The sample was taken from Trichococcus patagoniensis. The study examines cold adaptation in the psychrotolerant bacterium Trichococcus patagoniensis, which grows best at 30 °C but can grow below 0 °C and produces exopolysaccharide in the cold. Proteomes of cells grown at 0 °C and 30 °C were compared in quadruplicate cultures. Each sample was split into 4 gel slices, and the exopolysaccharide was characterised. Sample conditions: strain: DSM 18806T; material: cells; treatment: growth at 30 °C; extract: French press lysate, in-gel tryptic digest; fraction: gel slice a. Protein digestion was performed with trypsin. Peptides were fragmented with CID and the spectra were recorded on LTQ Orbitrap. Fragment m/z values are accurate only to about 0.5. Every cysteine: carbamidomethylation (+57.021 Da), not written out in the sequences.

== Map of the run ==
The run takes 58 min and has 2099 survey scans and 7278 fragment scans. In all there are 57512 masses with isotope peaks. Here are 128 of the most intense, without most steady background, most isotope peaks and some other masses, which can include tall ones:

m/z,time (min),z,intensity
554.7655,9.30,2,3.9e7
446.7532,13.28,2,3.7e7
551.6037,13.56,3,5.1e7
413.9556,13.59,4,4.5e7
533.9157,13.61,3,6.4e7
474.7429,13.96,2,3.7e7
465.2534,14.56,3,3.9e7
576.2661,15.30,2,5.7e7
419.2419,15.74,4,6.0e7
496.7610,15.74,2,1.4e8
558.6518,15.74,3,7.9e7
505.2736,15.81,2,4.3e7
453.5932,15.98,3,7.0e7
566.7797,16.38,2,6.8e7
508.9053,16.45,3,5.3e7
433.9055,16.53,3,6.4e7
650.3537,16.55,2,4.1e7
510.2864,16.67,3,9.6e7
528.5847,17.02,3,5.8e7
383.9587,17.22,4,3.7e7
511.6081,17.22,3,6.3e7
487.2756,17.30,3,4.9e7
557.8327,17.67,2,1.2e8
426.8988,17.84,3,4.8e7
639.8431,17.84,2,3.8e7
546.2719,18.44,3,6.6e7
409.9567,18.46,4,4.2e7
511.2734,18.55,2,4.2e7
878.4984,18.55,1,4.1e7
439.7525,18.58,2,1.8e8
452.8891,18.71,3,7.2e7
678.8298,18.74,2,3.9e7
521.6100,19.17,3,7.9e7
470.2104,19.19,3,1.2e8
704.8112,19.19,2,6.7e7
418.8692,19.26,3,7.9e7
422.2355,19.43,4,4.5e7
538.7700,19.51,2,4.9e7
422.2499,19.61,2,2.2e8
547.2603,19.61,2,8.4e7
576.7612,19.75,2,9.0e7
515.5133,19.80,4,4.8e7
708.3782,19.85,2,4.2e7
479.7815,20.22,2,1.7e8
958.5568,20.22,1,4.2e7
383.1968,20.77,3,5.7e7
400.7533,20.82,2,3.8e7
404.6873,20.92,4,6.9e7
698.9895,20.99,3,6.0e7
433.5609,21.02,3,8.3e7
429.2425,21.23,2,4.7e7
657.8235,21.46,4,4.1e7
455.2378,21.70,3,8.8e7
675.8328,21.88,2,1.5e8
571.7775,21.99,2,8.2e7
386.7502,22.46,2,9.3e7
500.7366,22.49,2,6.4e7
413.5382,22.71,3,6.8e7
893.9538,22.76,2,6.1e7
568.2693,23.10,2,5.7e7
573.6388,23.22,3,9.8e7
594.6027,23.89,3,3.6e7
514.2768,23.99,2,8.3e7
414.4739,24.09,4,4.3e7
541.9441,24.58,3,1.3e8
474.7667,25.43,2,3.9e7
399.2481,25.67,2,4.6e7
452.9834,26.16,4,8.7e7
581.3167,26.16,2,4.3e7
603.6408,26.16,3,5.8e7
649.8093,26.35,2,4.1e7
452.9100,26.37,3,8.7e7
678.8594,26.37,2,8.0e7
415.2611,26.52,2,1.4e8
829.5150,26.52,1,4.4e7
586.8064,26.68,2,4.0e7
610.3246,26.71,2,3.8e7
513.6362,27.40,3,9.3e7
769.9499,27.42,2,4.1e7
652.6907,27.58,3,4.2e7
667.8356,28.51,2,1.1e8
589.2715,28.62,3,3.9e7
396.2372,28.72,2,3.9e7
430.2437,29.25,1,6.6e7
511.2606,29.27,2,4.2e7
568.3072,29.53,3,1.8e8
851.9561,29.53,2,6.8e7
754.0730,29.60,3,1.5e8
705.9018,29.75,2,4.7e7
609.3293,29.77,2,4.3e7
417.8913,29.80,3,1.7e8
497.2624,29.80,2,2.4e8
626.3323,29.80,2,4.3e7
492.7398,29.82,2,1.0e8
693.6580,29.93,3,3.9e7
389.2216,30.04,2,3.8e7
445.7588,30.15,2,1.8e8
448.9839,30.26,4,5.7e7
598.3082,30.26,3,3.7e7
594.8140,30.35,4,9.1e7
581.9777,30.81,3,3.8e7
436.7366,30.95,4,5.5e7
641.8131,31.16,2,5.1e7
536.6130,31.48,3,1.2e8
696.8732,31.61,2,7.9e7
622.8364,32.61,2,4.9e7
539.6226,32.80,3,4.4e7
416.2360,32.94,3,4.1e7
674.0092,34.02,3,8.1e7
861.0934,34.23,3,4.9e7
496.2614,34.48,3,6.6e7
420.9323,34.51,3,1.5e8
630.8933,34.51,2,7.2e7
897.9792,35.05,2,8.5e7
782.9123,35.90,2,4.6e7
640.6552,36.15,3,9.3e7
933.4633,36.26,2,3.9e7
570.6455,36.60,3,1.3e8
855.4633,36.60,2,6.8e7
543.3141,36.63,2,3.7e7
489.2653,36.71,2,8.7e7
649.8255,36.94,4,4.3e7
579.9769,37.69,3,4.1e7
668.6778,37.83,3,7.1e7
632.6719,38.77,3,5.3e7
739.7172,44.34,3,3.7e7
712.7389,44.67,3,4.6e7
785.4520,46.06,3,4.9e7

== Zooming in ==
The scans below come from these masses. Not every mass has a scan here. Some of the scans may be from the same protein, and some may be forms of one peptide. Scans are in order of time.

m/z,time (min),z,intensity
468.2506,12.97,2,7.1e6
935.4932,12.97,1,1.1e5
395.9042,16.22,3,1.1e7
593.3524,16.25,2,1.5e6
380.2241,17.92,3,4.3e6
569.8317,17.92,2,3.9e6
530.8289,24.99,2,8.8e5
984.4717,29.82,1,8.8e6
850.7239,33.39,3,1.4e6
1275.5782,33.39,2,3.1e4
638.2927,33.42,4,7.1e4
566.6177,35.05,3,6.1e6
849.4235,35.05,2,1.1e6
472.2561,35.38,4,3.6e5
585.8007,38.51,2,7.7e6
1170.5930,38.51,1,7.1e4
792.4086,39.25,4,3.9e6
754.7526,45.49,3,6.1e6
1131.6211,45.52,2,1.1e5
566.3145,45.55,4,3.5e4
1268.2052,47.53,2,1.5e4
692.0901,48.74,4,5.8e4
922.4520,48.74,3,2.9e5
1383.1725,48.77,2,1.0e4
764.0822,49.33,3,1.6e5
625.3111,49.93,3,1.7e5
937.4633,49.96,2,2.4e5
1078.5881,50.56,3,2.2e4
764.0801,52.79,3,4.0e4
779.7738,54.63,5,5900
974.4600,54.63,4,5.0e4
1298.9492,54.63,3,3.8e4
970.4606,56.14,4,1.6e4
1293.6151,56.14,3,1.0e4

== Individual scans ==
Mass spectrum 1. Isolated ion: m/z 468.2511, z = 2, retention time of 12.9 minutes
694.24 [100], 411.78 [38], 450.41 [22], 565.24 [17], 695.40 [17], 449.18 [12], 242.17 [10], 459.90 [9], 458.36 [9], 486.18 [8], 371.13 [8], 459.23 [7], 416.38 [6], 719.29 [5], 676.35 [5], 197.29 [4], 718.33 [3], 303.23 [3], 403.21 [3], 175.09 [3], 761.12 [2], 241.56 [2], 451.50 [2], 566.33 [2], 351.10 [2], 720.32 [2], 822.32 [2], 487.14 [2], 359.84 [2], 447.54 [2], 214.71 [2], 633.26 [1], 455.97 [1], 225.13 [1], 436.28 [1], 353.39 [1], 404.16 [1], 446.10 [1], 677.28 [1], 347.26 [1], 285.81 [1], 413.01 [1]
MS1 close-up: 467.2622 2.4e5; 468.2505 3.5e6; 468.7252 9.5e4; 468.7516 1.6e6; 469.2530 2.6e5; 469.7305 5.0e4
First choice: LKEDFQR (99%)
From: Aconitate hydratase (C8U37_101223, A0A2T5IRD3)
Annotated peaks:
694.24 [100] y5, 411.78 [38] y6(2+), 450.41 [22] y3, 565.24 [17] y4, 695.40 [17] y5 13C, 449.18 [12] ?, 242.17 [10] b2, 459.90 [9] ?, 458.36 [9] ?, 486.18 [8] b4, 371.13 [8] b3, 459.23 [7] ?, 416.38 [6] ?, 719.29 [5] ?, 676.35 [5] y5-18, 197.29 [4] ?, 718.33 [3] ?, 303.23 [3] y2, 403.21 [3] ?, 175.09 [3] y1, 761.12 [2] ?, 241.56 [2] ?, 451.50 [2] y3 13C, 566.33 [2] y4 13C, 351.10 [2] ?, 720.32 [2] ?, 822.32 [2] ?, 487.14 [2] b4 13C, 359.84 [2] ?, 447.54 [2] ?, 214.71 [2] ?, 633.26 [1] b5, 455.97 [1] ?, 225.13 [1] ?, 436.28 [1] ?, 353.39 [1] ?, 404.16 [1] ?, 446.10 [1] ?, 677.28 [1] ?, 347.26 [1] ?, 285.81 [1] ?, 413.01 [1] ?

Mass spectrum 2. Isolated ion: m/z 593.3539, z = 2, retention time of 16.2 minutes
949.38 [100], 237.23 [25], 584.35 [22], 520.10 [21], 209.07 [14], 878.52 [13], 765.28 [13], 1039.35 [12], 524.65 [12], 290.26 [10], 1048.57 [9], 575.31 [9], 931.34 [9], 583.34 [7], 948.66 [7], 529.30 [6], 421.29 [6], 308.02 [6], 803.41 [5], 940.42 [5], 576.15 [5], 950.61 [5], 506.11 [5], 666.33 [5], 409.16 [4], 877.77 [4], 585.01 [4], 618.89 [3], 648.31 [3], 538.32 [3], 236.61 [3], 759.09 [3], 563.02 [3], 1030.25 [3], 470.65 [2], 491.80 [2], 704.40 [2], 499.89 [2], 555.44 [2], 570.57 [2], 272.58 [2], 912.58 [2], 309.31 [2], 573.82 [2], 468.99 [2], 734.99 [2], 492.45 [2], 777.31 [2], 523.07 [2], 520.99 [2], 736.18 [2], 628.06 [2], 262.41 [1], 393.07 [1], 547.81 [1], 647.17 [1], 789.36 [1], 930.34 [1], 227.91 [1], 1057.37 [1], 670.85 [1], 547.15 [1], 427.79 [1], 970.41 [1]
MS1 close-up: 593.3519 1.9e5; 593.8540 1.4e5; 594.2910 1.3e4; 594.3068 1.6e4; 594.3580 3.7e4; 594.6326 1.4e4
First choice: HVAIVKEYVK (99%)
From: Aconitate hydratase (C8U37_101223, A0A2T5IRD3)
Annotated peaks:
949.38 [100] y8, 237.23 [25] b2, 584.35 [22] p-18(2+), 520.10 [21] b5 or y4-18, 209.07 [14] a2, 878.52 [13] y7, 765.28 [13] y6, 1039.35 [12] b9, 524.65 [12] y9(2+), 290.26 [10] b3-18, 1048.57 [9] y9, 575.31 [9] ?, 931.34 [9] y8-18, 583.34 [7] ?, 948.66 [7] ?, 529.30 [6] ?, 421.29 [6] b4, 308.02 [6] b3, 803.41 [5] ?, 940.42 [5] b8, 576.15 [5] ?, 950.61 [5] ?, 506.11 [5] ?, 666.33 [5] y5, 409.16 [4] y3, 877.77 [4] ?, 585.01 [4] ?, 618.89 [3] ?, 648.31 [3] ?, 538.32 [3] y4, 236.61 [3] ?, 759.09 [3] ?, 563.02 [3] ?, 1030.25 [3] ?, 470.65 [2] ?, 491.80 [2] ?, 704.40 [2] ?, 499.89 [2] ?, 555.44 [2] ?, 570.57 [2] ?, 272.58 [2] ?, 912.58 [2] ?, 309.31 [2] ?, 573.82 [2] ?, 468.99 [2] ?, 734.99 [2] ?, 492.45 [2] ?, 777.31 [2] ?, 523.07 [2] ?, 520.99 [2] ?, 736.18 [2] ?, 628.06 [2] ?, 262.41 [1] ?, 393.07 [1] ?, 547.81 [1] ?, 647.17 [1] ?, 789.36 [1] ?, 930.34 [1] ?, 227.91 [1] ?, 1057.37 [1] ?, 670.85 [1] ?, 547.15 [1] ?, 427.79 [1] ?, 970.41 [1] ?

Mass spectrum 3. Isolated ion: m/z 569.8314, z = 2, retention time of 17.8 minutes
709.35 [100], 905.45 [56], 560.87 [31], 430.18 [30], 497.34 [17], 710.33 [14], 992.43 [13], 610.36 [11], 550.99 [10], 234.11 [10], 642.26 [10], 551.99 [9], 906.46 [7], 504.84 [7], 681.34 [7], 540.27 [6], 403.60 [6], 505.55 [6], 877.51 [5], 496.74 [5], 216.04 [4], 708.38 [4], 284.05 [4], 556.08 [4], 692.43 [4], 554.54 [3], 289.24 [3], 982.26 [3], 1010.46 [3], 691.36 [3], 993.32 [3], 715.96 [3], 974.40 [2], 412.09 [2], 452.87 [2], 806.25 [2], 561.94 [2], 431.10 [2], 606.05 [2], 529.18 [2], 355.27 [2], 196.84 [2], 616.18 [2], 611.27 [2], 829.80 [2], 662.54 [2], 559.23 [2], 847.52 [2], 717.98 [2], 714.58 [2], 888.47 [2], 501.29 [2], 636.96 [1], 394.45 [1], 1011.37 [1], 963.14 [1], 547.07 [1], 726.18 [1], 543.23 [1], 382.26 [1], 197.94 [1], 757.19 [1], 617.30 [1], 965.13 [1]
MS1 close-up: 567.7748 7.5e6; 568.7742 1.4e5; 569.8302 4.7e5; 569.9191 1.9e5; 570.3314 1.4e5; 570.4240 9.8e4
First choice: RPQDLVPVSK (99%)
From: Aconitate hydratase (C8U37_101223, A0A2T5IRD3)
Annotated peaks:
709.35 [100] b6, 905.45 [56] b8, 560.87 [31] p-18(2+), 430.18 [30] y4, 497.34 [17] b4, 710.33 [14] b6 13C, 992.43 [13] b9, 610.36 [11] b5, 550.99 [10] ?, 234.11 [10] y2, 642.26 [10] y6, 551.99 [9] ?, 906.46 [7] b8 13C, 504.84 [7] ?, 681.34 [7] a6, 540.27 [6] ?, 403.60 [6] ?, 505.55 [6] ?, 877.51 [5] a8, 496.74 [5] ?, 216.04 [4] y2-18, 708.38 [4] ?, 284.05 [4] ?, 556.08 [4] ?, 692.43 [4] b6-17, 554.54 [3] ?, 289.24 [3] ?, 982.26 [3] ?, 1010.46 [3] ?, 691.36 [3] b6-18, 993.32 [3] b9 13C, 715.96 [3] ?, 974.40 [2] b9-18, 412.09 [2] ?, 452.87 [2] ?, 806.25 [2] b7, 561.94 [2] ?, 431.10 [2] y4 13C, 606.05 [2] ?, 529.18 [2] y5, 355.27 [2] ?, 196.84 [2] ?, 616.18 [2] ?, 611.27 [2] b5 13C, 829.80 [2] ?, 662.54 [2] ?, 559.23 [2] ?, 847.52 [2] ?, 717.98 [2] ?, 714.58 [2] ?, 888.47 [2] ?, 501.29 [2] ?, 636.96 [1] ?, 394.45 [1] ?, 1011.37 [1] ?, 963.14 [1] ?, 547.07 [1] ?, 726.18 [1] ?, 543.23 [1] ?, 382.26 [1] ?, 197.94 [1] ?, 757.19 [1] ?, 617.30 [1] ?, 965.13 [1] ?

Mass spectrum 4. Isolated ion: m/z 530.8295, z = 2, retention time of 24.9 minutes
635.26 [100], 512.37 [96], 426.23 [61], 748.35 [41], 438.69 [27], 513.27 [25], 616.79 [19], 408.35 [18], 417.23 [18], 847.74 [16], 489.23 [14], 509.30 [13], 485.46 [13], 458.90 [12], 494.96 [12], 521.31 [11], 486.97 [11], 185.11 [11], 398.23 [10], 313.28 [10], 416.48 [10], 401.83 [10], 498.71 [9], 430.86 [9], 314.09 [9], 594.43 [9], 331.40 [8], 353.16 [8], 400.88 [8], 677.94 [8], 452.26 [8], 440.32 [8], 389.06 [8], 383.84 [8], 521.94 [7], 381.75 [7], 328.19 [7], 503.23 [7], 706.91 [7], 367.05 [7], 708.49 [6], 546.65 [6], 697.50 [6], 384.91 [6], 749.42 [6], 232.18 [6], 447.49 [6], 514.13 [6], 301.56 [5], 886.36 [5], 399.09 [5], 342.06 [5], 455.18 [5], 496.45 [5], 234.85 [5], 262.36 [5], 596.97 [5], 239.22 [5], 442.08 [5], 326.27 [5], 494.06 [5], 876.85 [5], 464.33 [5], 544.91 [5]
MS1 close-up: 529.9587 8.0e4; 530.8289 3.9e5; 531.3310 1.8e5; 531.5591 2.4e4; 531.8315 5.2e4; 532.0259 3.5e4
First choice: IAKLPYSIR (98%)
From: Aconitate hydratase (C8U37_101223, A0A2T5IRD3)
Annotated peaks:
635.26 [100] y5, 512.37 [96] ?, 426.23 [61] b4, 748.35 [41] y6, 438.69 [27] y7(2+), 513.27 [25] ?, 616.79 [19] ?, 408.35 [18] ?, 417.23 [18] ?, 847.74 [16] ?, 489.23 [14] ?, 509.30 [13] ?, 485.46 [13] ?, 458.90 [12] ?, 494.96 [12] ?, 521.31 [11] ?, 486.97 [11] ?, 185.11 [11] b2, 398.23 [10] a4, 313.28 [10] b3, 416.48 [10] ?, 401.83 [10] ?, 498.71 [9] ?, 430.86 [9] ?, 314.09 [9] ?, 594.43 [9] ?, 331.40 [8] ?, 353.16 [8] ?, 400.88 [8] ?, 677.94 [8] ?, 452.26 [8] ?, 440.32 [8] ?, 389.06 [8] ?, 383.84 [8] ?, 521.94 [7] ?, 381.75 [7] ?, 328.19 [7] ?, 503.23 [7] ?, 706.91 [7] ?, 367.05 [7] ?, 708.49 [6] ?, 546.65 [6] ?, 697.50 [6] ?, 384.91 [6] ?, 749.42 [6] y6 13C, 232.18 [6] ?, 447.49 [6] ?, 514.13 [6] ?, 301.56 [5] ?, 886.36 [5] b8, 399.09 [5] ?, 342.06 [5] ?, 455.18 [5] ?, 496.45 [5] ?, 234.85 [5] ?, 262.36 [5] ?, 596.97 [5] ?, 239.22 [5] ?, 442.08 [5] ?, 326.27 [5] ?, 494.06 [5] ?, 876.85 [5] ?, 464.33 [5] ?, 544.91 [5] ?

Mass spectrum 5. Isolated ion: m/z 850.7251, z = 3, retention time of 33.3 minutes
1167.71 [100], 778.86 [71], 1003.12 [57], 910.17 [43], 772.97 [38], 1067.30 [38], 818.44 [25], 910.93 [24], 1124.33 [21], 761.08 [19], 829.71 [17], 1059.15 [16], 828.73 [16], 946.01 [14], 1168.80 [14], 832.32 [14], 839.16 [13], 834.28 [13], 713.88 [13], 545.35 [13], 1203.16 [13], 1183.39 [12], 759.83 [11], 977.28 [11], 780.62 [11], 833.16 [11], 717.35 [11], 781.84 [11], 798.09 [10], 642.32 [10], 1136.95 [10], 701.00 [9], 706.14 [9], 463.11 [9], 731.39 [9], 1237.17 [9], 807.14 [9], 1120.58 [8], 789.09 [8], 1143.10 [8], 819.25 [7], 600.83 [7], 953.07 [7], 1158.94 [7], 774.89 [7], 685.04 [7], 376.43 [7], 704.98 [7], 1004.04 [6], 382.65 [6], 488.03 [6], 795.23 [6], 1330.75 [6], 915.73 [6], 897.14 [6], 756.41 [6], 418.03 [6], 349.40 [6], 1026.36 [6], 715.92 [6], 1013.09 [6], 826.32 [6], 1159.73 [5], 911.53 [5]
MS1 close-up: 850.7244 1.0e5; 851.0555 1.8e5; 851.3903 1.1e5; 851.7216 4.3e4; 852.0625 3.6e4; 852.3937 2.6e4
First choice: SESNQNAIASFSLNGHQYEYYK (99%)
From: Aconitate hydratase (C8U37_101223, A0A2T5IRD3)
Annotated peaks:
1167.71 [100] y20(2+), 778.86 [71] y20(3+), 1003.12 [57] y17(2+), 910.17 [43] y15(2+), 772.97 [38] ?, 1067.30 [38] y18(2+), 818.44 [25] y13(2+), 910.93 [24] ?, 1124.33 [21] y19(2+), 761.08 [19] b15(2+), 829.71 [17] b16(2+), 1059.15 [16] ?, 828.73 [16] ?, 946.01 [14] y16(2+), 1168.80 [14] ?, 832.32 [14] ?, 839.16 [13] ?, 834.28 [13] ?, 713.88 [13] ?, 545.35 [13] ?, 1203.16 [13] ?, 1183.39 [12] ?, 759.83 [11] ?, 977.28 [11] ?, 780.62 [11] ?, 833.16 [11] ?, 717.35 [11] ?, 781.84 [11] ?, 798.09 [10] ?, 642.32 [10] b6-18, 1136.95 [10] ?, 701.00 [9] ?, 706.14 [9] ?, 463.11 [9] ?, 731.39 [9] b7, 1237.17 [9] ?, 807.14 [9] ?, 1120.58 [8] ?, 789.09 [8] ?, 1143.10 [8] ?, 819.25 [7] ?, 600.83 [7] ?, 953.07 [7] ?, 1158.94 [7] ?, 774.89 [7] y12(2+), 685.04 [7] ?, 376.43 [7] ?, 704.98 [7] ?, 1004.04 [6] ?, 382.65 [6] ?, 488.03 [6] ?, 795.23 [6] ?, 1330.75 [6] ?, 915.73 [6] ?, 897.14 [6] ?, 756.41 [6] ?, 418.03 [6] b4, 349.40 [6] ?, 1026.36 [6] ?, 715.92 [6] ?, 1013.09 [6] ?, 826.32 [6] b8-18, 1159.73 [5] ?, 911.53 [5] ?

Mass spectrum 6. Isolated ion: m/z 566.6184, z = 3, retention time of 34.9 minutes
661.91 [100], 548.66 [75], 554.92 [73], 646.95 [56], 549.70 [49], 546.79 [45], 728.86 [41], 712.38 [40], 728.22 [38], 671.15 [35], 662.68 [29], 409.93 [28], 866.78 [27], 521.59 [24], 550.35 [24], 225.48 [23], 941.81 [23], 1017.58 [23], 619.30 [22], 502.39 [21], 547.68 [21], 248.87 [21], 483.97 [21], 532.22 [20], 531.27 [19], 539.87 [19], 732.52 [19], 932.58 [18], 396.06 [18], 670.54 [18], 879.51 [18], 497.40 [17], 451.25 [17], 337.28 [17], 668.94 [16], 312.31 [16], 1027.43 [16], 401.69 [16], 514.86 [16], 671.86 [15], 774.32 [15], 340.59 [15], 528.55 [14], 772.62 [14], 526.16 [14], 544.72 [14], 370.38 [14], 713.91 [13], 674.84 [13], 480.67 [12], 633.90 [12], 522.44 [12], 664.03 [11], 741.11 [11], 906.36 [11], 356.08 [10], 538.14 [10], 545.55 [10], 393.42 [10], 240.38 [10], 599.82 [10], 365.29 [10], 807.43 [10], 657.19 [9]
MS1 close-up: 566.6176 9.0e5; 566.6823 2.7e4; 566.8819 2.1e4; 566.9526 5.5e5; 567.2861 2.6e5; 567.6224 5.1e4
First choice: NQERYQFLSWAQK (98%)
From: Aconitate hydratase (C8U37_101223, A0A2T5IRD3)
Annotated peaks:
661.91 [100] ?, 548.66 [75] ?, 554.92 [73] ?, 646.95 [56] ?, 549.70 [49] ?, 546.79 [45] ?, 728.86 [41] y11(2+), 712.38 [40] b11(2+), 728.22 [38] ?, 671.15 [35] ?, 662.68 [29] ?, 409.93 [28] ?, 866.78 [27] ?, 521.59 [24] ?, 550.35 [24] ?, 225.48 [23] ?, 941.81 [23] ?, 1017.58 [23] ?, 619.30 [22] y5, 502.39 [21] ?, 547.68 [21] ?, 248.87 [21] ?, 483.97 [21] b7(2+), 532.22 [20] y4, 531.27 [19] ?, 539.87 [19] ?, 732.52 [19] y6, 932.58 [18] ?, 396.06 [18] ?, 670.54 [18] ?, 879.51 [18] y7, 497.40 [17] ?, 451.25 [17] ?, 337.28 [17] ?, 668.94 [16] ?, 312.31 [16] ?, 1027.43 [16] ?, 401.69 [16] ?, 514.86 [16] ?, 671.86 [15] ?, 774.32 [15] ?, 340.59 [15] ?, 528.55 [14] ?, 772.62 [14] ?, 526.16 [14] ?, 544.72 [14] ?, 370.38 [14] ?, 713.91 [13] ?, 674.84 [13] ?, 480.67 [12] ?, 633.90 [12] ?, 522.44 [12] ?, 664.03 [11] y10(2+), 741.11 [11] ?, 906.36 [11] ?, 356.08 [10] ?, 538.14 [10] ?, 545.55 [10] ?, 393.42 [10] ?, 240.38 [10] ?, 599.82 [10] ?, 365.29 [10] ?, 807.43 [10] ?, 657.19 [9] ?

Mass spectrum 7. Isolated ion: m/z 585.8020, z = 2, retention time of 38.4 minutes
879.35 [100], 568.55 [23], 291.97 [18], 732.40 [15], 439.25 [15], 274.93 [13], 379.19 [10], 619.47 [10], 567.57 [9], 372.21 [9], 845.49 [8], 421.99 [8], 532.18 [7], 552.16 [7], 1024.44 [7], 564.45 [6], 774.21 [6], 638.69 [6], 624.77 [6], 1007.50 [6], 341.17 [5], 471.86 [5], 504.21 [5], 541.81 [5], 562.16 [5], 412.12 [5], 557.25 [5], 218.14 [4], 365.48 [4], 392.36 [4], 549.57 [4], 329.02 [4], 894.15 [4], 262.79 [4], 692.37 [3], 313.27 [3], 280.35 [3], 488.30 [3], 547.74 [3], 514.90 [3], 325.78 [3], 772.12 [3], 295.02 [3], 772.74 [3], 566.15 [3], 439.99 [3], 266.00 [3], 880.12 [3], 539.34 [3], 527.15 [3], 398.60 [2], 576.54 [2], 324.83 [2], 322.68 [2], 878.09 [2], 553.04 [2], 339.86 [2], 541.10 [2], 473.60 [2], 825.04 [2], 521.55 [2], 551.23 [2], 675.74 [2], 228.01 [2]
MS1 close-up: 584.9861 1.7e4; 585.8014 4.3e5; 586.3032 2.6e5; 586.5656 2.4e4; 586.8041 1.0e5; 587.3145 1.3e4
Relative to scan 6, this peptide measures about 527.24 Da lighter. Recurring here: scan 6's y4, y5, y6 and y7.
First choice: YQFLSWAQK (99%)
From: Aconitate hydratase (C8U37_101223, A0A2T5IRD3)
Annotated peaks:
879.35 [100] y7, 568.55 [23] ?, 291.97 [18] b2, 732.40 [15] y6, 439.25 [15] b3, 274.93 [13] y2 or b2-17, 379.19 [10] ?, 619.47 [10] y5, 567.57 [9] ?, 372.21 [9] ?, 845.49 [8] ?, 421.99 [8] b3-17, 532.18 [7] y4, 552.16 [7] b4, 1024.44 [7] b8, 564.45 [6] ?, 774.21 [6] ?, 638.69 [6] ?, 624.77 [6] ?, 1007.50 [6] ?, 341.17 [5] ?, 471.86 [5] ?, 504.21 [5] ?, 541.81 [5] ?, 562.16 [5] ?, 412.12 [5] ?, 557.25 [5] ?, 218.14 [4] ?, 365.48 [4] ?, 392.36 [4] ?, 549.57 [4] ?, 329.02 [4] ?, 894.15 [4] ?, 262.79 [4] ?, 692.37 [3] ?, 313.27 [3] ?, 280.35 [3] ?, 488.30 [3] ?, 547.74 [3] ?, 514.90 [3] ?, 325.78 [3] ?, 772.12 [3] ?, 295.02 [3] ?, 772.74 [3] ?, 566.15 [3] ?, 439.99 [3] ?, 266.00 [3] ?, 880.12 [3] ?, 539.34 [3] ?, 527.15 [3] ?, 398.60 [2] ?, 576.54 [2] ?, 324.83 [2] ?, 322.68 [2] ?, 878.09 [2] ?, 553.04 [2] b4 13C, 339.86 [2] ?, 541.10 [2] ?, 473.60 [2] ?, 825.04 [2] ?, 521.55 [2] ?, 551.23 [2] ?, 675.74 [2] ?, 228.01 [2] ?

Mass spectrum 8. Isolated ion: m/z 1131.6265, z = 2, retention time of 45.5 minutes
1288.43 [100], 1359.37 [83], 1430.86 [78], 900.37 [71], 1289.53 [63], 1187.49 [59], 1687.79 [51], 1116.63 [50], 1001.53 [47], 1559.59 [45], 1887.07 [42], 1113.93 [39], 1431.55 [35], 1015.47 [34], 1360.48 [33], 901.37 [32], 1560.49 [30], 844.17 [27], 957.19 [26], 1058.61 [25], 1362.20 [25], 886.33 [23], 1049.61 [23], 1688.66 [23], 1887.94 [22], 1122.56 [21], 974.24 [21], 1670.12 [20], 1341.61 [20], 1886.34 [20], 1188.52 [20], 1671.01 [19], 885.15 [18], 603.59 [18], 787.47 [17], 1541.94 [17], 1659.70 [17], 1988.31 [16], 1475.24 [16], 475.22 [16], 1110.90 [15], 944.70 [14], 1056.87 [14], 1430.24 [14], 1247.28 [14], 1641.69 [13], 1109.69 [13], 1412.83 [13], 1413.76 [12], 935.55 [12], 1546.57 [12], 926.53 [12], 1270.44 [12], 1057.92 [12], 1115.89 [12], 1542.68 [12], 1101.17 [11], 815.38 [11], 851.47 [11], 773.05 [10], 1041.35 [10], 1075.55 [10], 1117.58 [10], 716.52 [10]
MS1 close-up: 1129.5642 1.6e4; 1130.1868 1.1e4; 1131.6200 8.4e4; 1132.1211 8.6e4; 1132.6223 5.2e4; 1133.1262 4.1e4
First choice: FINSLQEAATATDLALKVTQK (99%)
From: Aconitate hydratase (C8U37_101223, A0A2T5IRD3)
Annotated peaks:
1288.43 [100] y12, 1359.37 [83] y13, 1430.86 [78] y14, 900.37 [71] y8, 1289.53 [63] y12 13C, 1187.49 [59] y11, 1687.79 [51] y16, 1116.63 [50] y10, 1001.53 [47] y19(2+), 1559.59 [45] y15, 1887.07 [42] b18, 1113.93 [39] ?, 1431.55 [35] ?, 1015.47 [34] y9, 1360.48 [33] y13 13C, 901.37 [32] y8 13C, 1560.49 [30] y15 13C, 844.17 [27] ?, 957.19 [26] b9-17, 1058.61 [25] ?, 1362.20 [25] ?, 886.33 [23] b8-17, 1049.61 [23] ?, 1688.66 [23] y16 13C, 1887.94 [22] ?, 1122.56 [21] p-18(2+), 974.24 [21] b9, 1670.12 [20] ?, 1341.61 [20] y13-18, 1886.34 [20] ?, 1188.52 [20] y11 13C, 1671.01 [19] ?, 885.15 [18] b8-18, 603.59 [18] ?, 787.47 [17] y7, 1541.94 [17] ?, 1659.70 [17] b16, 1988.31 [16] ?, 1475.24 [16] ?, 475.22 [16] y4, 1110.90 [15] ?, 944.70 [14] y18(2+), 1056.87 [14] ?, 1430.24 [14] ?, 1247.28 [14] b12, 1641.69 [13] b16-18, 1109.69 [13] ?, 1412.83 [13] ?, 1413.76 [12] ?, 935.55 [12] ?, 1546.57 [12] b15, 926.53 [12] ?, 1270.44 [12] ?, 1057.92 [12] ?, 1115.89 [12] ?, 1542.68 [12] y15-17, 1101.17 [11] ?, 815.38 [11] b7-17, 851.47 [11] ?, 773.05 [10] ?, 1041.35 [10] ?, 1075.55 [10] b10, 1117.58 [10] y10 13C, 716.52 [10] y6

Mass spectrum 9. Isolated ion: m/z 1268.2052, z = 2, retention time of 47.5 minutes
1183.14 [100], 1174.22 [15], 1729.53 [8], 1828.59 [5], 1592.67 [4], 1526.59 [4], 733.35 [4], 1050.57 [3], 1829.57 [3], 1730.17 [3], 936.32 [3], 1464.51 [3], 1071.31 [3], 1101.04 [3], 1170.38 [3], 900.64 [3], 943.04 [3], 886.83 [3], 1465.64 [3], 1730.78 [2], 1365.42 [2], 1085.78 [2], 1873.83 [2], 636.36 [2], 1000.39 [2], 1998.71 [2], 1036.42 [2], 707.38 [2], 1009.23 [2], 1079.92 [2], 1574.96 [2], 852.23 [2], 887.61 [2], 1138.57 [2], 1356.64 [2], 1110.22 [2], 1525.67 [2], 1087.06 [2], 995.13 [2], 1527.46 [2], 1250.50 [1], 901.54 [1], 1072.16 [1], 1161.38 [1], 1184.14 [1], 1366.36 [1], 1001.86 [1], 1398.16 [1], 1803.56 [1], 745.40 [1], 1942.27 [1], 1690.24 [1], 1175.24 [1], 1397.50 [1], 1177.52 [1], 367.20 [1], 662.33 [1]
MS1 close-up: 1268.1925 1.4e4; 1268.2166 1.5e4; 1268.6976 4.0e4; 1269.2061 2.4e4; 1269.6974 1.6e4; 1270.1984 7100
First choice: AVPPATGIVHQVNIEYLASVVTEK (99%)
From: Aconitate hydratase (C8U37_101223, A0A2T5IRD3)
Annotated peaks:
1183.14 [100] y22(2+), 1174.22 [15] y22-18(2+), 1729.53 [8] y15, 1828.59 [5] y16, 1592.67 [4] y14, 1526.59 [4] b15, 733.35 [4] ?, 1050.57 [3] y19(2+), 1829.57 [3] y16 13C, 1730.17 [3] ?, 936.32 [3] ?, 1464.51 [3] y13, 1071.31 [3] b11, 1101.04 [3] ?, 1170.38 [3] b12, 900.64 [3] ?, 943.04 [3] b10, 886.83 [3] ?, 1465.64 [3] y13 13C, 1730.78 [2] ?, 1365.42 [2] y12, 1085.78 [2] y20(2+), 1873.83 [2] b18, 636.36 [2] ?, 1000.39 [2] ?, 1998.71 [2] ?, 1036.42 [2] ?, 707.38 [2] ?, 1009.23 [2] ?, 1079.92 [2] ?, 1574.96 [2] ?, 852.23 [2] ?, 887.61 [2] ?, 1138.57 [2] ?, 1356.64 [2] ?, 1110.22 [2] ?, 1525.67 [2] ?, 1087.06 [2] ?, 995.13 [2] ?, 1527.46 [2] b15 13C, 1250.50 [1] ?, 901.54 [1] ?, 1072.16 [1] b11 13C, 1161.38 [1] ?, 1184.14 [1] ?, 1366.36 [1] y12 13C, 1001.86 [1] ?, 1398.16 [1] ?, 1803.56 [1] ?, 745.40 [1] ?, 1942.27 [1] ?, 1690.24 [1] ?, 1175.24 [1] ?, 1397.50 [1] ?, 1177.52 [1] ?, 367.20 [1] ?, 662.33 [1] ?

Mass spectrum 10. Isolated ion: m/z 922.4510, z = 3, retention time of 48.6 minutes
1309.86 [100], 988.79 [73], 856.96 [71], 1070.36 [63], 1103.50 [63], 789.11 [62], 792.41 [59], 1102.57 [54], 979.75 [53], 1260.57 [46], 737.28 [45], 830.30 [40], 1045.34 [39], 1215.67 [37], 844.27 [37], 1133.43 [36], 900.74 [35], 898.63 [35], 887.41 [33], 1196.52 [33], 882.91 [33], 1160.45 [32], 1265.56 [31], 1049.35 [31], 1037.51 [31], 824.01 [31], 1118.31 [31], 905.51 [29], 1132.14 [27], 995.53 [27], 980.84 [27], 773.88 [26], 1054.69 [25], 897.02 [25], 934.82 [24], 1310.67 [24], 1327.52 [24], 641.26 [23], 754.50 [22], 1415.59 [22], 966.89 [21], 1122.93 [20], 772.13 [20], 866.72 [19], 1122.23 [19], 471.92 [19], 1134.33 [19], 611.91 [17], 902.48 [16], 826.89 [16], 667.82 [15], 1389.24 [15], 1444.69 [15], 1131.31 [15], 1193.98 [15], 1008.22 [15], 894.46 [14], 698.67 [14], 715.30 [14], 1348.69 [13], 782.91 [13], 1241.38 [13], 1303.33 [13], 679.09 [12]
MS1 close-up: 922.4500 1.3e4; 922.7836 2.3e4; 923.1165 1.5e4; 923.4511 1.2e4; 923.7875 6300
First choice: GNAGFGLSEDETEKEVSLILDGEEVK (90%)
From: Aconitate hydratase (C8U37_101223, A0A2T5IRD3)
Annotated peaks:
1309.86 [100] ?, 988.79 [73] b19(2+), 856.96 [71] ?, 1070.36 [63] ?, 1103.50 [63] b21(2+), 789.11 [62] y7, 792.41 [59] ?, 1102.57 [54] y10, 979.75 [53] ?, 1260.57 [46] b24(2+), 737.28 [45] ?, 830.30 [40] ?, 1045.34 [39] b20(2+), 1215.67 [37] ?, 844.27 [37] ?, 1133.43 [36] ?, 900.74 [35] ?, 898.63 [35] ?, 887.41 [33] ?, 1196.52 [33] b23(2+), 882.91 [33] ?, 1160.45 [32] y21(2+) or b12-18, 1265.56 [31] ?, 1049.35 [31] ?, 1037.51 [31] ?, 824.01 [31] ?, 1118.31 [31] ?, 905.51 [29] ?, 1132.14 [27] ?, 995.53 [27] ?, 980.84 [27] ?, 773.88 [26] y21(3+) or b15-18(2+), 1054.69 [25] ?, 897.02 [25] ?, 934.82 [24] ?, 1310.67 [24] ?, 1327.52 [24] ?, 641.26 [23] ?, 754.50 [22] ?, 1415.59 [22] ?, 966.89 [21] y17(2+), 1122.93 [20] ?, 772.13 [20] ?, 866.72 [19] ?, 1122.23 [19] ?, 471.92 [19] ?, 1134.33 [19] ?, 611.91 [17] ?, 902.48 [16] y8, 826.89 [16] ?, 667.82 [15] ?, 1389.24 [15] ?, 1444.69 [15] ?, 1131.31 [15] ?, 1193.98 [15] ?, 1008.22 [15] ?, 894.46 [14] ?, 698.67 [14] ?, 715.30 [14] ?, 1348.69 [13] ?, 782.91 [13] b15(2+), 1241.38 [13] ?, 1303.33 [13] ?, 679.09 [12] ?

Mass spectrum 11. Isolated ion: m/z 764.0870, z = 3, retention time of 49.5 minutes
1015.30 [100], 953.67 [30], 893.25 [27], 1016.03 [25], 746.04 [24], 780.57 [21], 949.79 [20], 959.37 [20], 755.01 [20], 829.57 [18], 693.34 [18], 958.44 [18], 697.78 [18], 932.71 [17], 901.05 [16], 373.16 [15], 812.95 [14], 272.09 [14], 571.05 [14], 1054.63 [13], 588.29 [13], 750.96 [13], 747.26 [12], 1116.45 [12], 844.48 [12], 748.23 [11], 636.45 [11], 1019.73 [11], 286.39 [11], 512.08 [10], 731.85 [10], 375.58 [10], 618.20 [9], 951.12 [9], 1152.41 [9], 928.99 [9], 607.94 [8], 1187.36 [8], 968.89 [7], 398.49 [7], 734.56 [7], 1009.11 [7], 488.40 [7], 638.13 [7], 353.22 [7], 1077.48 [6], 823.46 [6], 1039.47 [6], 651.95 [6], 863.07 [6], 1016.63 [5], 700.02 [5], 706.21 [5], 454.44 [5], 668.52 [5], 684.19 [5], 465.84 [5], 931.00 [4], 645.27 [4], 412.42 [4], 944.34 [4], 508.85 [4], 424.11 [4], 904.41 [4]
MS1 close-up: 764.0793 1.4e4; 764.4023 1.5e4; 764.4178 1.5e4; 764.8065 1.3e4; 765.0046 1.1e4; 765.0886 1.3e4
First choice: FINS(+27.99)LQEAATATDLALKVTQK (85%)
From: Aconitate hydratase (C8U37_101223, A0A2T5IRD3)
Annotated peaks:
1015.30 [100] y19(2+) or y9, 953.67 [30] ?, 893.25 [27] ?, 1016.03 [25] ?, 746.04 [24] ?, 780.57 [21] y15(2+), 949.79 [20] ?, 959.37 [20] ?, 755.01 [20] ?, 829.57 [18] ?, 693.34 [18] ?, 958.44 [18] b18(2+) or y18(2+), 697.78 [18] ?, 932.71 [17] ?, 901.05 [16] y17(2+), 373.16 [15] y10(3+), 812.95 [14] ?, 272.09 [14] ?, 571.05 [14] ?, 1054.63 [13] ?, 588.29 [13] b11(2+), 750.96 [13] ?, 747.26 [12] ?, 1116.45 [12] ?, 844.48 [12] b16(2+) or y16(2+), 748.23 [11] ?, 636.45 [11] ?, 1019.73 [11] ?, 286.39 [11] ?, 512.08 [10] ?, 731.85 [10] ?, 375.58 [10] ?, 618.20 [9] ?, 951.12 [9] ?, 1152.41 [9] ?, 928.99 [9] ?, 607.94 [8] ?, 1187.36 [8] ?, 968.89 [7] ?, 398.49 [7] ?, 734.56 [7] ?, 1009.11 [7] ?, 488.40 [7] ?, 638.13 [7] ?, 353.22 [7] ?, 1077.48 [6] ?, 823.46 [6] ?, 1039.47 [6] ?, 651.95 [6] ?, 863.07 [6] ?, 1016.63 [5] ?, 700.02 [5] ?, 706.21 [5] ?, 454.44 [5] ?, 668.52 [5] ?, 684.19 [5] ?, 465.84 [5] ?, 931.00 [4] ?, 645.27 [4] y12(2+), 412.42 [4] ?, 944.34 [4] ?, 508.85 [4] ?, 424.11 [4] ?, 904.41 [4] ?

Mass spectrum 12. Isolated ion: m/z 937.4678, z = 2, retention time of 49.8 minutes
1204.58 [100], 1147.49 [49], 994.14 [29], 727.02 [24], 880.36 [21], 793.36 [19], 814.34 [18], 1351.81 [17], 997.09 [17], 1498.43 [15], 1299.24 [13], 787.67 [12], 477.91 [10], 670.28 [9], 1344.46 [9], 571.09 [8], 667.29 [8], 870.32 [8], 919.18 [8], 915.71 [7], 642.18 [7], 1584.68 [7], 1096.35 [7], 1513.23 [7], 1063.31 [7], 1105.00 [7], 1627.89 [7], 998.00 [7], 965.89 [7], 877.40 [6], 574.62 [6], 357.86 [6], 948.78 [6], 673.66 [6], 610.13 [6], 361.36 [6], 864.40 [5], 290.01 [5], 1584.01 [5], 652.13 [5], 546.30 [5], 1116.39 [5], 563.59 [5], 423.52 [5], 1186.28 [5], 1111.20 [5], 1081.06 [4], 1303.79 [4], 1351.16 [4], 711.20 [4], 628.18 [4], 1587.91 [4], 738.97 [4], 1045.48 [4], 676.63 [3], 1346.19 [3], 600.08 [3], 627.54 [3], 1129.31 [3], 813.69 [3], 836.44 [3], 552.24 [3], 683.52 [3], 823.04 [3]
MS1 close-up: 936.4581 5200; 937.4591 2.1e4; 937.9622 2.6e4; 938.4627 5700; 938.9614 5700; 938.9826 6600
First choice: FVEFFGPGLSSMTLADR (99%)
From: Aconitate hydratase (C8U37_101223, A0A2T5IRD3)
Annotated peaks:
1204.58 [100] y12, 1147.49 [49] y11, 994.14 [29] b9, 727.02 [24] b6, 880.36 [21] y8, 793.36 [19] y7, 814.34 [18] y15(2+), 1351.81 [17] y13, 997.09 [17] ?, 1498.43 [15] y14, 1299.24 [13] b12, 787.67 [12] ?, 477.91 [10] ?, 670.28 [9] b5, 1344.46 [9] ?, 571.09 [8] ?, 667.29 [8] ?, 870.32 [8] ?, 919.18 [8] ?, 915.71 [7] ?, 642.18 [7] a5, 1584.68 [7] b15, 1096.35 [7] ?, 1513.23 [7] ?, 1063.31 [7] b10-18, 1105.00 [7] ?, 1627.89 [7] y15, 998.00 [7] ?, 965.89 [7] ?, 877.40 [6] ?, 574.62 [6] ?, 357.86 [6] ?, 948.78 [6] ?, 673.66 [6] ?, 610.13 [6] ?, 361.36 [6] ?, 864.40 [5] ?, 290.01 [5] y2, 1584.01 [5] ?, 652.13 [5] b5-18, 546.30 [5] ?, 1116.39 [5] ?, 563.59 [5] ?, 423.52 [5] ?, 1186.28 [5] ?, 1111.20 [5] ?, 1081.06 [4] ?, 1303.79 [4] ?, 1351.16 [4] ?, 711.20 [4] ?, 628.18 [4] ?, 1587.91 [4] ?, 738.97 [4] ?, 1045.48 [4] ?, 676.63 [3] ?, 1346.19 [3] ?, 600.08 [3] ?, 627.54 [3] ?, 1129.31 [3] ?, 813.69 [3] ?, 836.44 [3] ?, 552.24 [3] ?, 683.52 [3] ?, 823.04 [3] ?

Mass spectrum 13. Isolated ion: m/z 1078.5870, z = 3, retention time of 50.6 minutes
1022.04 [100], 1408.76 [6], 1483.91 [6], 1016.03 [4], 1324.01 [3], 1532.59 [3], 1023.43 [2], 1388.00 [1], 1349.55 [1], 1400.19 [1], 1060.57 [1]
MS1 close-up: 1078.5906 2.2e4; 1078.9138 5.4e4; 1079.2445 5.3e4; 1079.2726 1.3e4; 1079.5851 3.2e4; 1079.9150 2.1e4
First choice: AVPPATGIVHQVNIEYLASVVTEKAIDENR (60%)
From: Aconitate hydratase (C8U37_101223, A0A2T5IRD3), if the peptide is right
Annotated peaks:
1022.04 [100] ?, 1408.76 [6] b27(2+), 1483.91 [6] y27(2+), 1016.03 [4] y28-18(3+), 1324.01 [3] ?, 1532.59 [3] y28(2+), 1023.43 [2] ?, 1388.00 [1] ?, 1349.55 [1] ?, 1400.19 [1] ?, 1060.57 [1] ?

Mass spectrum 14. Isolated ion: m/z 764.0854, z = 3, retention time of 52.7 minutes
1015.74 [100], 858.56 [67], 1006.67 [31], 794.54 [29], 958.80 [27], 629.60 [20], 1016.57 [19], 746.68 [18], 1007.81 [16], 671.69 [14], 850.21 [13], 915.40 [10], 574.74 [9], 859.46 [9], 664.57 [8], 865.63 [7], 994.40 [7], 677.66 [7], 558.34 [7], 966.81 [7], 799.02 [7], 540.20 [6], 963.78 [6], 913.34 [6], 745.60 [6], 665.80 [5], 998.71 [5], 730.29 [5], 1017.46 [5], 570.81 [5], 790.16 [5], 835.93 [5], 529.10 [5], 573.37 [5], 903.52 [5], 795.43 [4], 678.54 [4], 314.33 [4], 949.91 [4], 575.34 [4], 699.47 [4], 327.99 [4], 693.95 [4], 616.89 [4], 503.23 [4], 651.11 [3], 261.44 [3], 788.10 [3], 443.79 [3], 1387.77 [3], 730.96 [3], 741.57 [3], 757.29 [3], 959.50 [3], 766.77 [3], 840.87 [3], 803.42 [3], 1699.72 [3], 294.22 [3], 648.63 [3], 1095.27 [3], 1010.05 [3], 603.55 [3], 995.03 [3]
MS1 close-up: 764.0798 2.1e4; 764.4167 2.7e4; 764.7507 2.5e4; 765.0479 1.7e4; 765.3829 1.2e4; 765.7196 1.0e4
Relative to scan 8, this peptide measures about 28.00 Da heavier. Moved by the same mass, divided by the ion's charge: that scan's y4 to 503.23, y13 to 1387.77, y18(2+) to 958.80, y19(2+) to 1015.74.
First choice: FINSLQEAATATDLALKVT(+27.99)QK (60%); else FINSLQEAATAT(+27.99)DLALKVTQK (10%); else FINSLQEAAT(+27.99)ATDLALKVTQK (5%)
The site of the modification is ambiguous.
From: Aconitate hydratase (C8U37_101223, A0A2T5IRD3), if the peptide is right
Annotated peaks under the best match:
1015.74 [100] y19(2+), 858.56 [67] y16(2+), 1006.67 [31] y19-18(2+), 794.54 [29] y15(2+), 958.80 [27] y18(2+), 629.60 [20] ?, 1016.57 [19] ?, 746.68 [18] ?, 1007.81 [16] ?, 671.69 [14] y19-18(3+) or y19-17(3+), 850.21 [13] ?, 915.40 [10] y17(2+), 574.74 [9] ?, 859.46 [9] ?, 664.57 [8] ?, 865.63 [7] ?, 994.40 [7] ?, 677.66 [7] ?, 558.34 [7] b5-17, 966.81 [7] ?, 799.02 [7] ?, 540.20 [6] ?, 963.78 [6] ?, 913.34 [6] ?, 745.60 [6] ?, 665.80 [5] ?, 998.71 [5] ?, 730.29 [5] ?, 1017.46 [5] ?, 570.81 [5] ?, 790.16 [5] ?, 835.93 [5] ?, 529.10 [5] ?, 573.37 [5] ?, 903.52 [5] b8, 795.43 [4] ?, 678.54 [4] ?, 314.33 [4] ?, 949.91 [4] ?, 575.34 [4] b5, 699.47 [4] ?, 327.99 [4] ?, 693.95 [4] ?, 616.89 [4] ?, 503.23 [4] y4, 651.11 [3] ?, 261.44 [3] ?, 788.10 [3] ?, 443.79 [3] ?, 1387.77 [3] y13, 730.96 [3] ?, 741.57 [3] ?, 757.29 [3] ?, 959.50 [3] ?, 766.77 [3] ?, 840.87 [3] ?, 803.42 [3] ?, 1699.72 [3] ?, 294.22 [3] ?, 648.63 [3] ?, 1095.27 [3] ?, 1010.05 [3] ?, 603.55 [3] ?, 995.03 [3] ?

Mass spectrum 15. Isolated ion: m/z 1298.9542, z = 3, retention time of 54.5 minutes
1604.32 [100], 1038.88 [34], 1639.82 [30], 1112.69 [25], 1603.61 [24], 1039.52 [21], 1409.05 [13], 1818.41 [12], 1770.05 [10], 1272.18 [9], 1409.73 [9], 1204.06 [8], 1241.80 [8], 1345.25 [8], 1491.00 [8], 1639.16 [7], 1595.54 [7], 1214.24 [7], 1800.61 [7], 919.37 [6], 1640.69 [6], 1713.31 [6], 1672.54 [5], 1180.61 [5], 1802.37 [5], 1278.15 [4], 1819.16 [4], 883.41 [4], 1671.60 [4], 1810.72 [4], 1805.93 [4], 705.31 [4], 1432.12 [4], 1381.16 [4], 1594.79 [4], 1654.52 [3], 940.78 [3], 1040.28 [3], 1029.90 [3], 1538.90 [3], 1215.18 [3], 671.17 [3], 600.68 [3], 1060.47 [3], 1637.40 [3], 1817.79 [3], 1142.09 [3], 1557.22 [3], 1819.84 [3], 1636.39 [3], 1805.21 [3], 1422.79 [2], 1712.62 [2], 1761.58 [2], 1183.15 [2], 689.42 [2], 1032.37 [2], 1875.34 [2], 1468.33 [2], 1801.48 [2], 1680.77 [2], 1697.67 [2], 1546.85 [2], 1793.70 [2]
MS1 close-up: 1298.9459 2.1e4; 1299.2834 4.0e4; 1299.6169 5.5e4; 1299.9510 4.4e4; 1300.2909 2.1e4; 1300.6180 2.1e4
First choice: ATIANM(+15.99)APEYGATCGFFPVDDEVLNYLTLTGRDEK (99%)
From: Aconitate hydratase (C8U37_101223, A0A2T5IRD3)
Annotated peaks:
1604.32 [100] ?, 1038.88 [34] y18(2+), 1639.82 [30] ?, 1112.69 [25] y19(2+), 1603.61 [24] y28(2+), 1039.52 [21] ?, 1409.05 [13] y25(2+), 1818.41 [12] ?, 1770.05 [10] y31(2+), 1272.18 [9] ?, 1409.73 [9] ?, 1204.06 [8] y32(3+), 1241.80 [8] y33(3+), 1345.25 [8] y23(2+), 1491.00 [8] y26(2+), 1639.16 [7] ?, 1595.54 [7] ?, 1214.24 [7] ?, 1800.61 [7] ?, 919.37 [6] y8, 1640.69 [6] ?, 1713.31 [6] ?, 1672.54 [5] ?, 1180.61 [5] ?, 1802.37 [5] ?, 1278.15 [4] ?, 1819.16 [4] ?, 883.41 [4] y15(2+), 1671.60 [4] b16, 1810.72 [4] ?, 1805.93 [4] ?, 705.31 [4] y6, 1432.12 [4] b26(2+), 1381.16 [4] ?, 1594.79 [4] ?, 1654.52 [3] ?, 940.78 [3] ?, 1040.28 [3] ?, 1029.90 [3] ?, 1538.90 [3] ?, 1215.18 [3] ?, 671.17 [3] ?, 600.68 [3] ?, 1060.47 [3] b10-18, 1637.40 [3] ?, 1817.79 [3] ?, 1142.09 [3] ?, 1557.22 [3] ?, 1819.84 [3] ?, 1636.39 [3] ?, 1805.21 [3] ?, 1422.79 [2] y12, 1712.62 [2] ?, 1761.58 [2] ?, 1183.15 [2] ?, 689.42 [2] b7, 1032.37 [2] ?, 1875.34 [2] ?, 1468.33 [2] ?, 1801.48 [2] ?, 1680.77 [2] ?, 1697.67 [2] ?, 1546.85 [2] ?, 1793.70 [2] ?

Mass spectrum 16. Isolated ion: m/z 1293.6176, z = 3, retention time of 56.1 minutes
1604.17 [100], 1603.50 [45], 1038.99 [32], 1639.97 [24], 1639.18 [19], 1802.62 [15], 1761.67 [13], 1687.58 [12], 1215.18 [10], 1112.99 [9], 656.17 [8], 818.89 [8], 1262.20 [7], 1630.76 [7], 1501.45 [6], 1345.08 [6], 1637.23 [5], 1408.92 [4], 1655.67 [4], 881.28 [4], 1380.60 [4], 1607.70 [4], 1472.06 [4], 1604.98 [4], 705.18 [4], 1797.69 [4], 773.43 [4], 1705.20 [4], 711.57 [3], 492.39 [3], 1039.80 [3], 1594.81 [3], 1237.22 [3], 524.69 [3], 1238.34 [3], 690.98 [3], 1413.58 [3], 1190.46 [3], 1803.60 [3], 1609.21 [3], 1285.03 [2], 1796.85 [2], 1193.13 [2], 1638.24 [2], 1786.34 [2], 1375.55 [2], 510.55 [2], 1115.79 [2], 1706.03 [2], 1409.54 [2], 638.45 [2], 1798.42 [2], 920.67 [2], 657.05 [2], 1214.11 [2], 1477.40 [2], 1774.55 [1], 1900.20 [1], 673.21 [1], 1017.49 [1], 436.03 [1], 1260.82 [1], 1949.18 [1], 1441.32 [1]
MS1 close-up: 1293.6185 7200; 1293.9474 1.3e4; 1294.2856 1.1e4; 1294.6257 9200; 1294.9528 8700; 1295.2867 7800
Relative to scan 15, this peptide measures about 16.01 Da lighter. The peaks in common include scan 15's y6, y18(2+), y19(2+) and y23(2+). Moved by the same mass, divided by the ion's charge: that scan's b7 to 673.21, b16 to 1655.67, y31(2+) to 1761.67.
First choice: ATIANMAPEYGATCGFFPVDDEVLNYLTLTGRDEK (90%)
From: Aconitate hydratase (C8U37_101223, A0A2T5IRD3)
Annotated peaks:
1604.17 [100] y28(2+), 1603.50 [45] ?, 1038.99 [32] y18(2+), 1639.97 [24] ?, 1639.18 [19] y29(2+), 1802.62 [15] b17, 1761.67 [13] y31(2+), 1687.58 [12] ?, 1215.18 [10] ?, 1112.99 [9] y19(2+), 656.17 [8] b7-17, 818.89 [8] ?, 1262.20 [7] ?, 1630.76 [7] ?, 1501.45 [6] ?, 1345.08 [6] y23(2+), 1637.23 [5] ?, 1408.92 [4] ?, 1655.67 [4] b16, 881.28 [4] b9-18, 1380.60 [4] y24(2+), 1607.70 [4] ?, 1472.06 [4] ?, 1604.98 [4] ?, 705.18 [4] y6, 1797.69 [4] ?, 773.43 [4] ?, 1705.20 [4] ?, 711.57 [3] ?, 492.39 [3] ?, 1039.80 [3] ?, 1594.81 [3] y28-18(2+), 1237.22 [3] ?, 524.69 [3] ?, 1238.34 [3] ?, 690.98 [3] ?, 1413.58 [3] ?, 1190.46 [3] b12, 1803.60 [3] b17 13C, 1609.21 [3] ?, 1285.03 [2] ?, 1796.85 [2] ?, 1193.13 [2] ?, 1638.24 [2] ?, 1786.34 [2] ?, 1375.55 [2] ?, 510.55 [2] ?, 1115.79 [2] ?, 1706.03 [2] ?, 1409.54 [2] ?, 638.45 [2] ?, 1798.42 [2] ?, 920.67 [2] ?, 657.05 [2] b7-17 13C, 1214.11 [2] ?, 1477.40 [2] ?, 1774.55 [1] ?, 1900.20 [1] ?, 673.21 [1] b7, 1017.49 [1] ?, 436.03 [1] ?, 1260.82 [1] ?, 1949.18 [1] ?, 1441.32 [1] ?

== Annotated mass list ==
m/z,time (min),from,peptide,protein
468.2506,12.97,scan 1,LKEDFQR,Aconitate hydratase (A0A2T5IRD3)
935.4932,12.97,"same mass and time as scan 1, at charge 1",LKEDFQR,Aconitate hydratase (A0A2T5IRD3)
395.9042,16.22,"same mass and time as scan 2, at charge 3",HVAIVKEYVK,Aconitate hydratase (A0A2T5IRD3)
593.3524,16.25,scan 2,HVAIVKEYVK,Aconitate hydratase (A0A2T5IRD3)
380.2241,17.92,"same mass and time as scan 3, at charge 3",RPQDLVPVSK,Aconitate hydratase (A0A2T5IRD3)
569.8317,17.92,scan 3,RPQDLVPVSK,Aconitate hydratase (A0A2T5IRD3)
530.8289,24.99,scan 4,IAKLPYSIR,Aconitate hydratase (A0A2T5IRD3)
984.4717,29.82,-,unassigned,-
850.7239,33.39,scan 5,SESNQNAIASFSLNGHQYEYYK,Aconitate hydratase (A0A2T5IRD3)
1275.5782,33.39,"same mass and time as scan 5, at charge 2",SESNQNAIASFSLNGHQYEYYK,Aconitate hydratase (A0A2T5IRD3)
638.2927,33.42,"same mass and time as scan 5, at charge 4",SESNQNAIASFSLNGHQYEYYK,Aconitate hydratase (A0A2T5IRD3)
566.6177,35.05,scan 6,NQERYQFLSWAQK,Aconitate hydratase (A0A2T5IRD3)
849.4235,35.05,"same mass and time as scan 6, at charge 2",NQERYQFLSWAQK,Aconitate hydratase (A0A2T5IRD3)
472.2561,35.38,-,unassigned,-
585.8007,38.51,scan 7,YQFLSWAQK,Aconitate hydratase (A0A2T5IRD3)
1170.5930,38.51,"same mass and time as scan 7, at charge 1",YQFLSWAQK,Aconitate hydratase (A0A2T5IRD3)
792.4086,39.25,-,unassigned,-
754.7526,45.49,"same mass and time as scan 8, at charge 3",FINSLQEAATATDLALKVTQK,Aconitate hydratase (A0A2T5IRD3)
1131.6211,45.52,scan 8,FINSLQEAATATDLALKVTQK,Aconitate hydratase (A0A2T5IRD3)
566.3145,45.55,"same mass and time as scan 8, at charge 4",FINSLQEAATATDLALKVTQK,Aconitate hydratase (A0A2T5IRD3)
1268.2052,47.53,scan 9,AVPPATGIVHQVNIEYLASVVTEK,Aconitate hydratase (A0A2T5IRD3)
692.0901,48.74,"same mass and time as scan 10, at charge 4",GNAGFGLSEDETEKEVSLILDGEEVK,Aconitate hydratase (A0A2T5IRD3)
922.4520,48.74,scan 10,GNAGFGLSEDETEKEVSLILDGEEVK,Aconitate hydratase (A0A2T5IRD3)
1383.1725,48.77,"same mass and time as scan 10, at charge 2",GNAGFGLSEDETEKEVSLILDGEEVK,Aconitate hydratase (A0A2T5IRD3)
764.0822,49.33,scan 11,FINS(+27.99)LQEAATATDLALKVTQK,Aconitate hydratase (A0A2T5IRD3)
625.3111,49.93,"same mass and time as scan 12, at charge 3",FVEFFGPGLSSMTLADR,Aconitate hydratase (A0A2T5IRD3)
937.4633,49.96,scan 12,FVEFFGPGLSSMTLADR,Aconitate hydratase (A0A2T5IRD3)
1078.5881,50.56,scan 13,AVPPATGIVHQVNIEYLASVVTEKAIDENR (uncertain),"Aconitate hydratase (A0A2T5IRD3), if the peptide is right"
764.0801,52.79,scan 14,FINSLQEAATATDLALKVT(+27.99)QK (uncertain),"Aconitate hydratase (A0A2T5IRD3), if the peptide is right"
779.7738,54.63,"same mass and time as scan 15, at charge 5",ATIANM(+15.99)APEYGATCGFFPVDDEVLNYLTLTGRDEK,Aconitate hydratase (A0A2T5IRD3)
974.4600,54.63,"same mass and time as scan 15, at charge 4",ATIANM(+15.99)APEYGATCGFFPVDDEVLNYLTLTGRDEK,Aconitate hydratase (A0A2T5IRD3)
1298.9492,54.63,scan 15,ATIANM(+15.99)APEYGATCGFFPVDDEVLNYLTLTGRDEK,Aconitate hydratase (A0A2T5IRD3)
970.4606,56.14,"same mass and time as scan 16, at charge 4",ATIANMAPEYGATCGFFPVDDEVLNYLTLTGRDEK,Aconitate hydratase (A0A2T5IRD3)
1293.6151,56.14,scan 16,ATIANMAPEYGATCGFFPVDDEVLNYLTLTGRDEK,Aconitate hydratase (A0A2T5IRD3)

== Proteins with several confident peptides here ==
- Scans 1, 2, 3, 4, 5, 6, 7, 8, 9, 10, 11, 12, 15 and 16: 12 peptides of Aconitate hydratase (C8U37_101223, A0A2T5IRD3). These scans cover residues 2-23, 35-43, 153-165, 172-195, 255-275, 285-346, 381-397 and 404-429 of its 903 residues. Scans 13 and 14 may belong here too.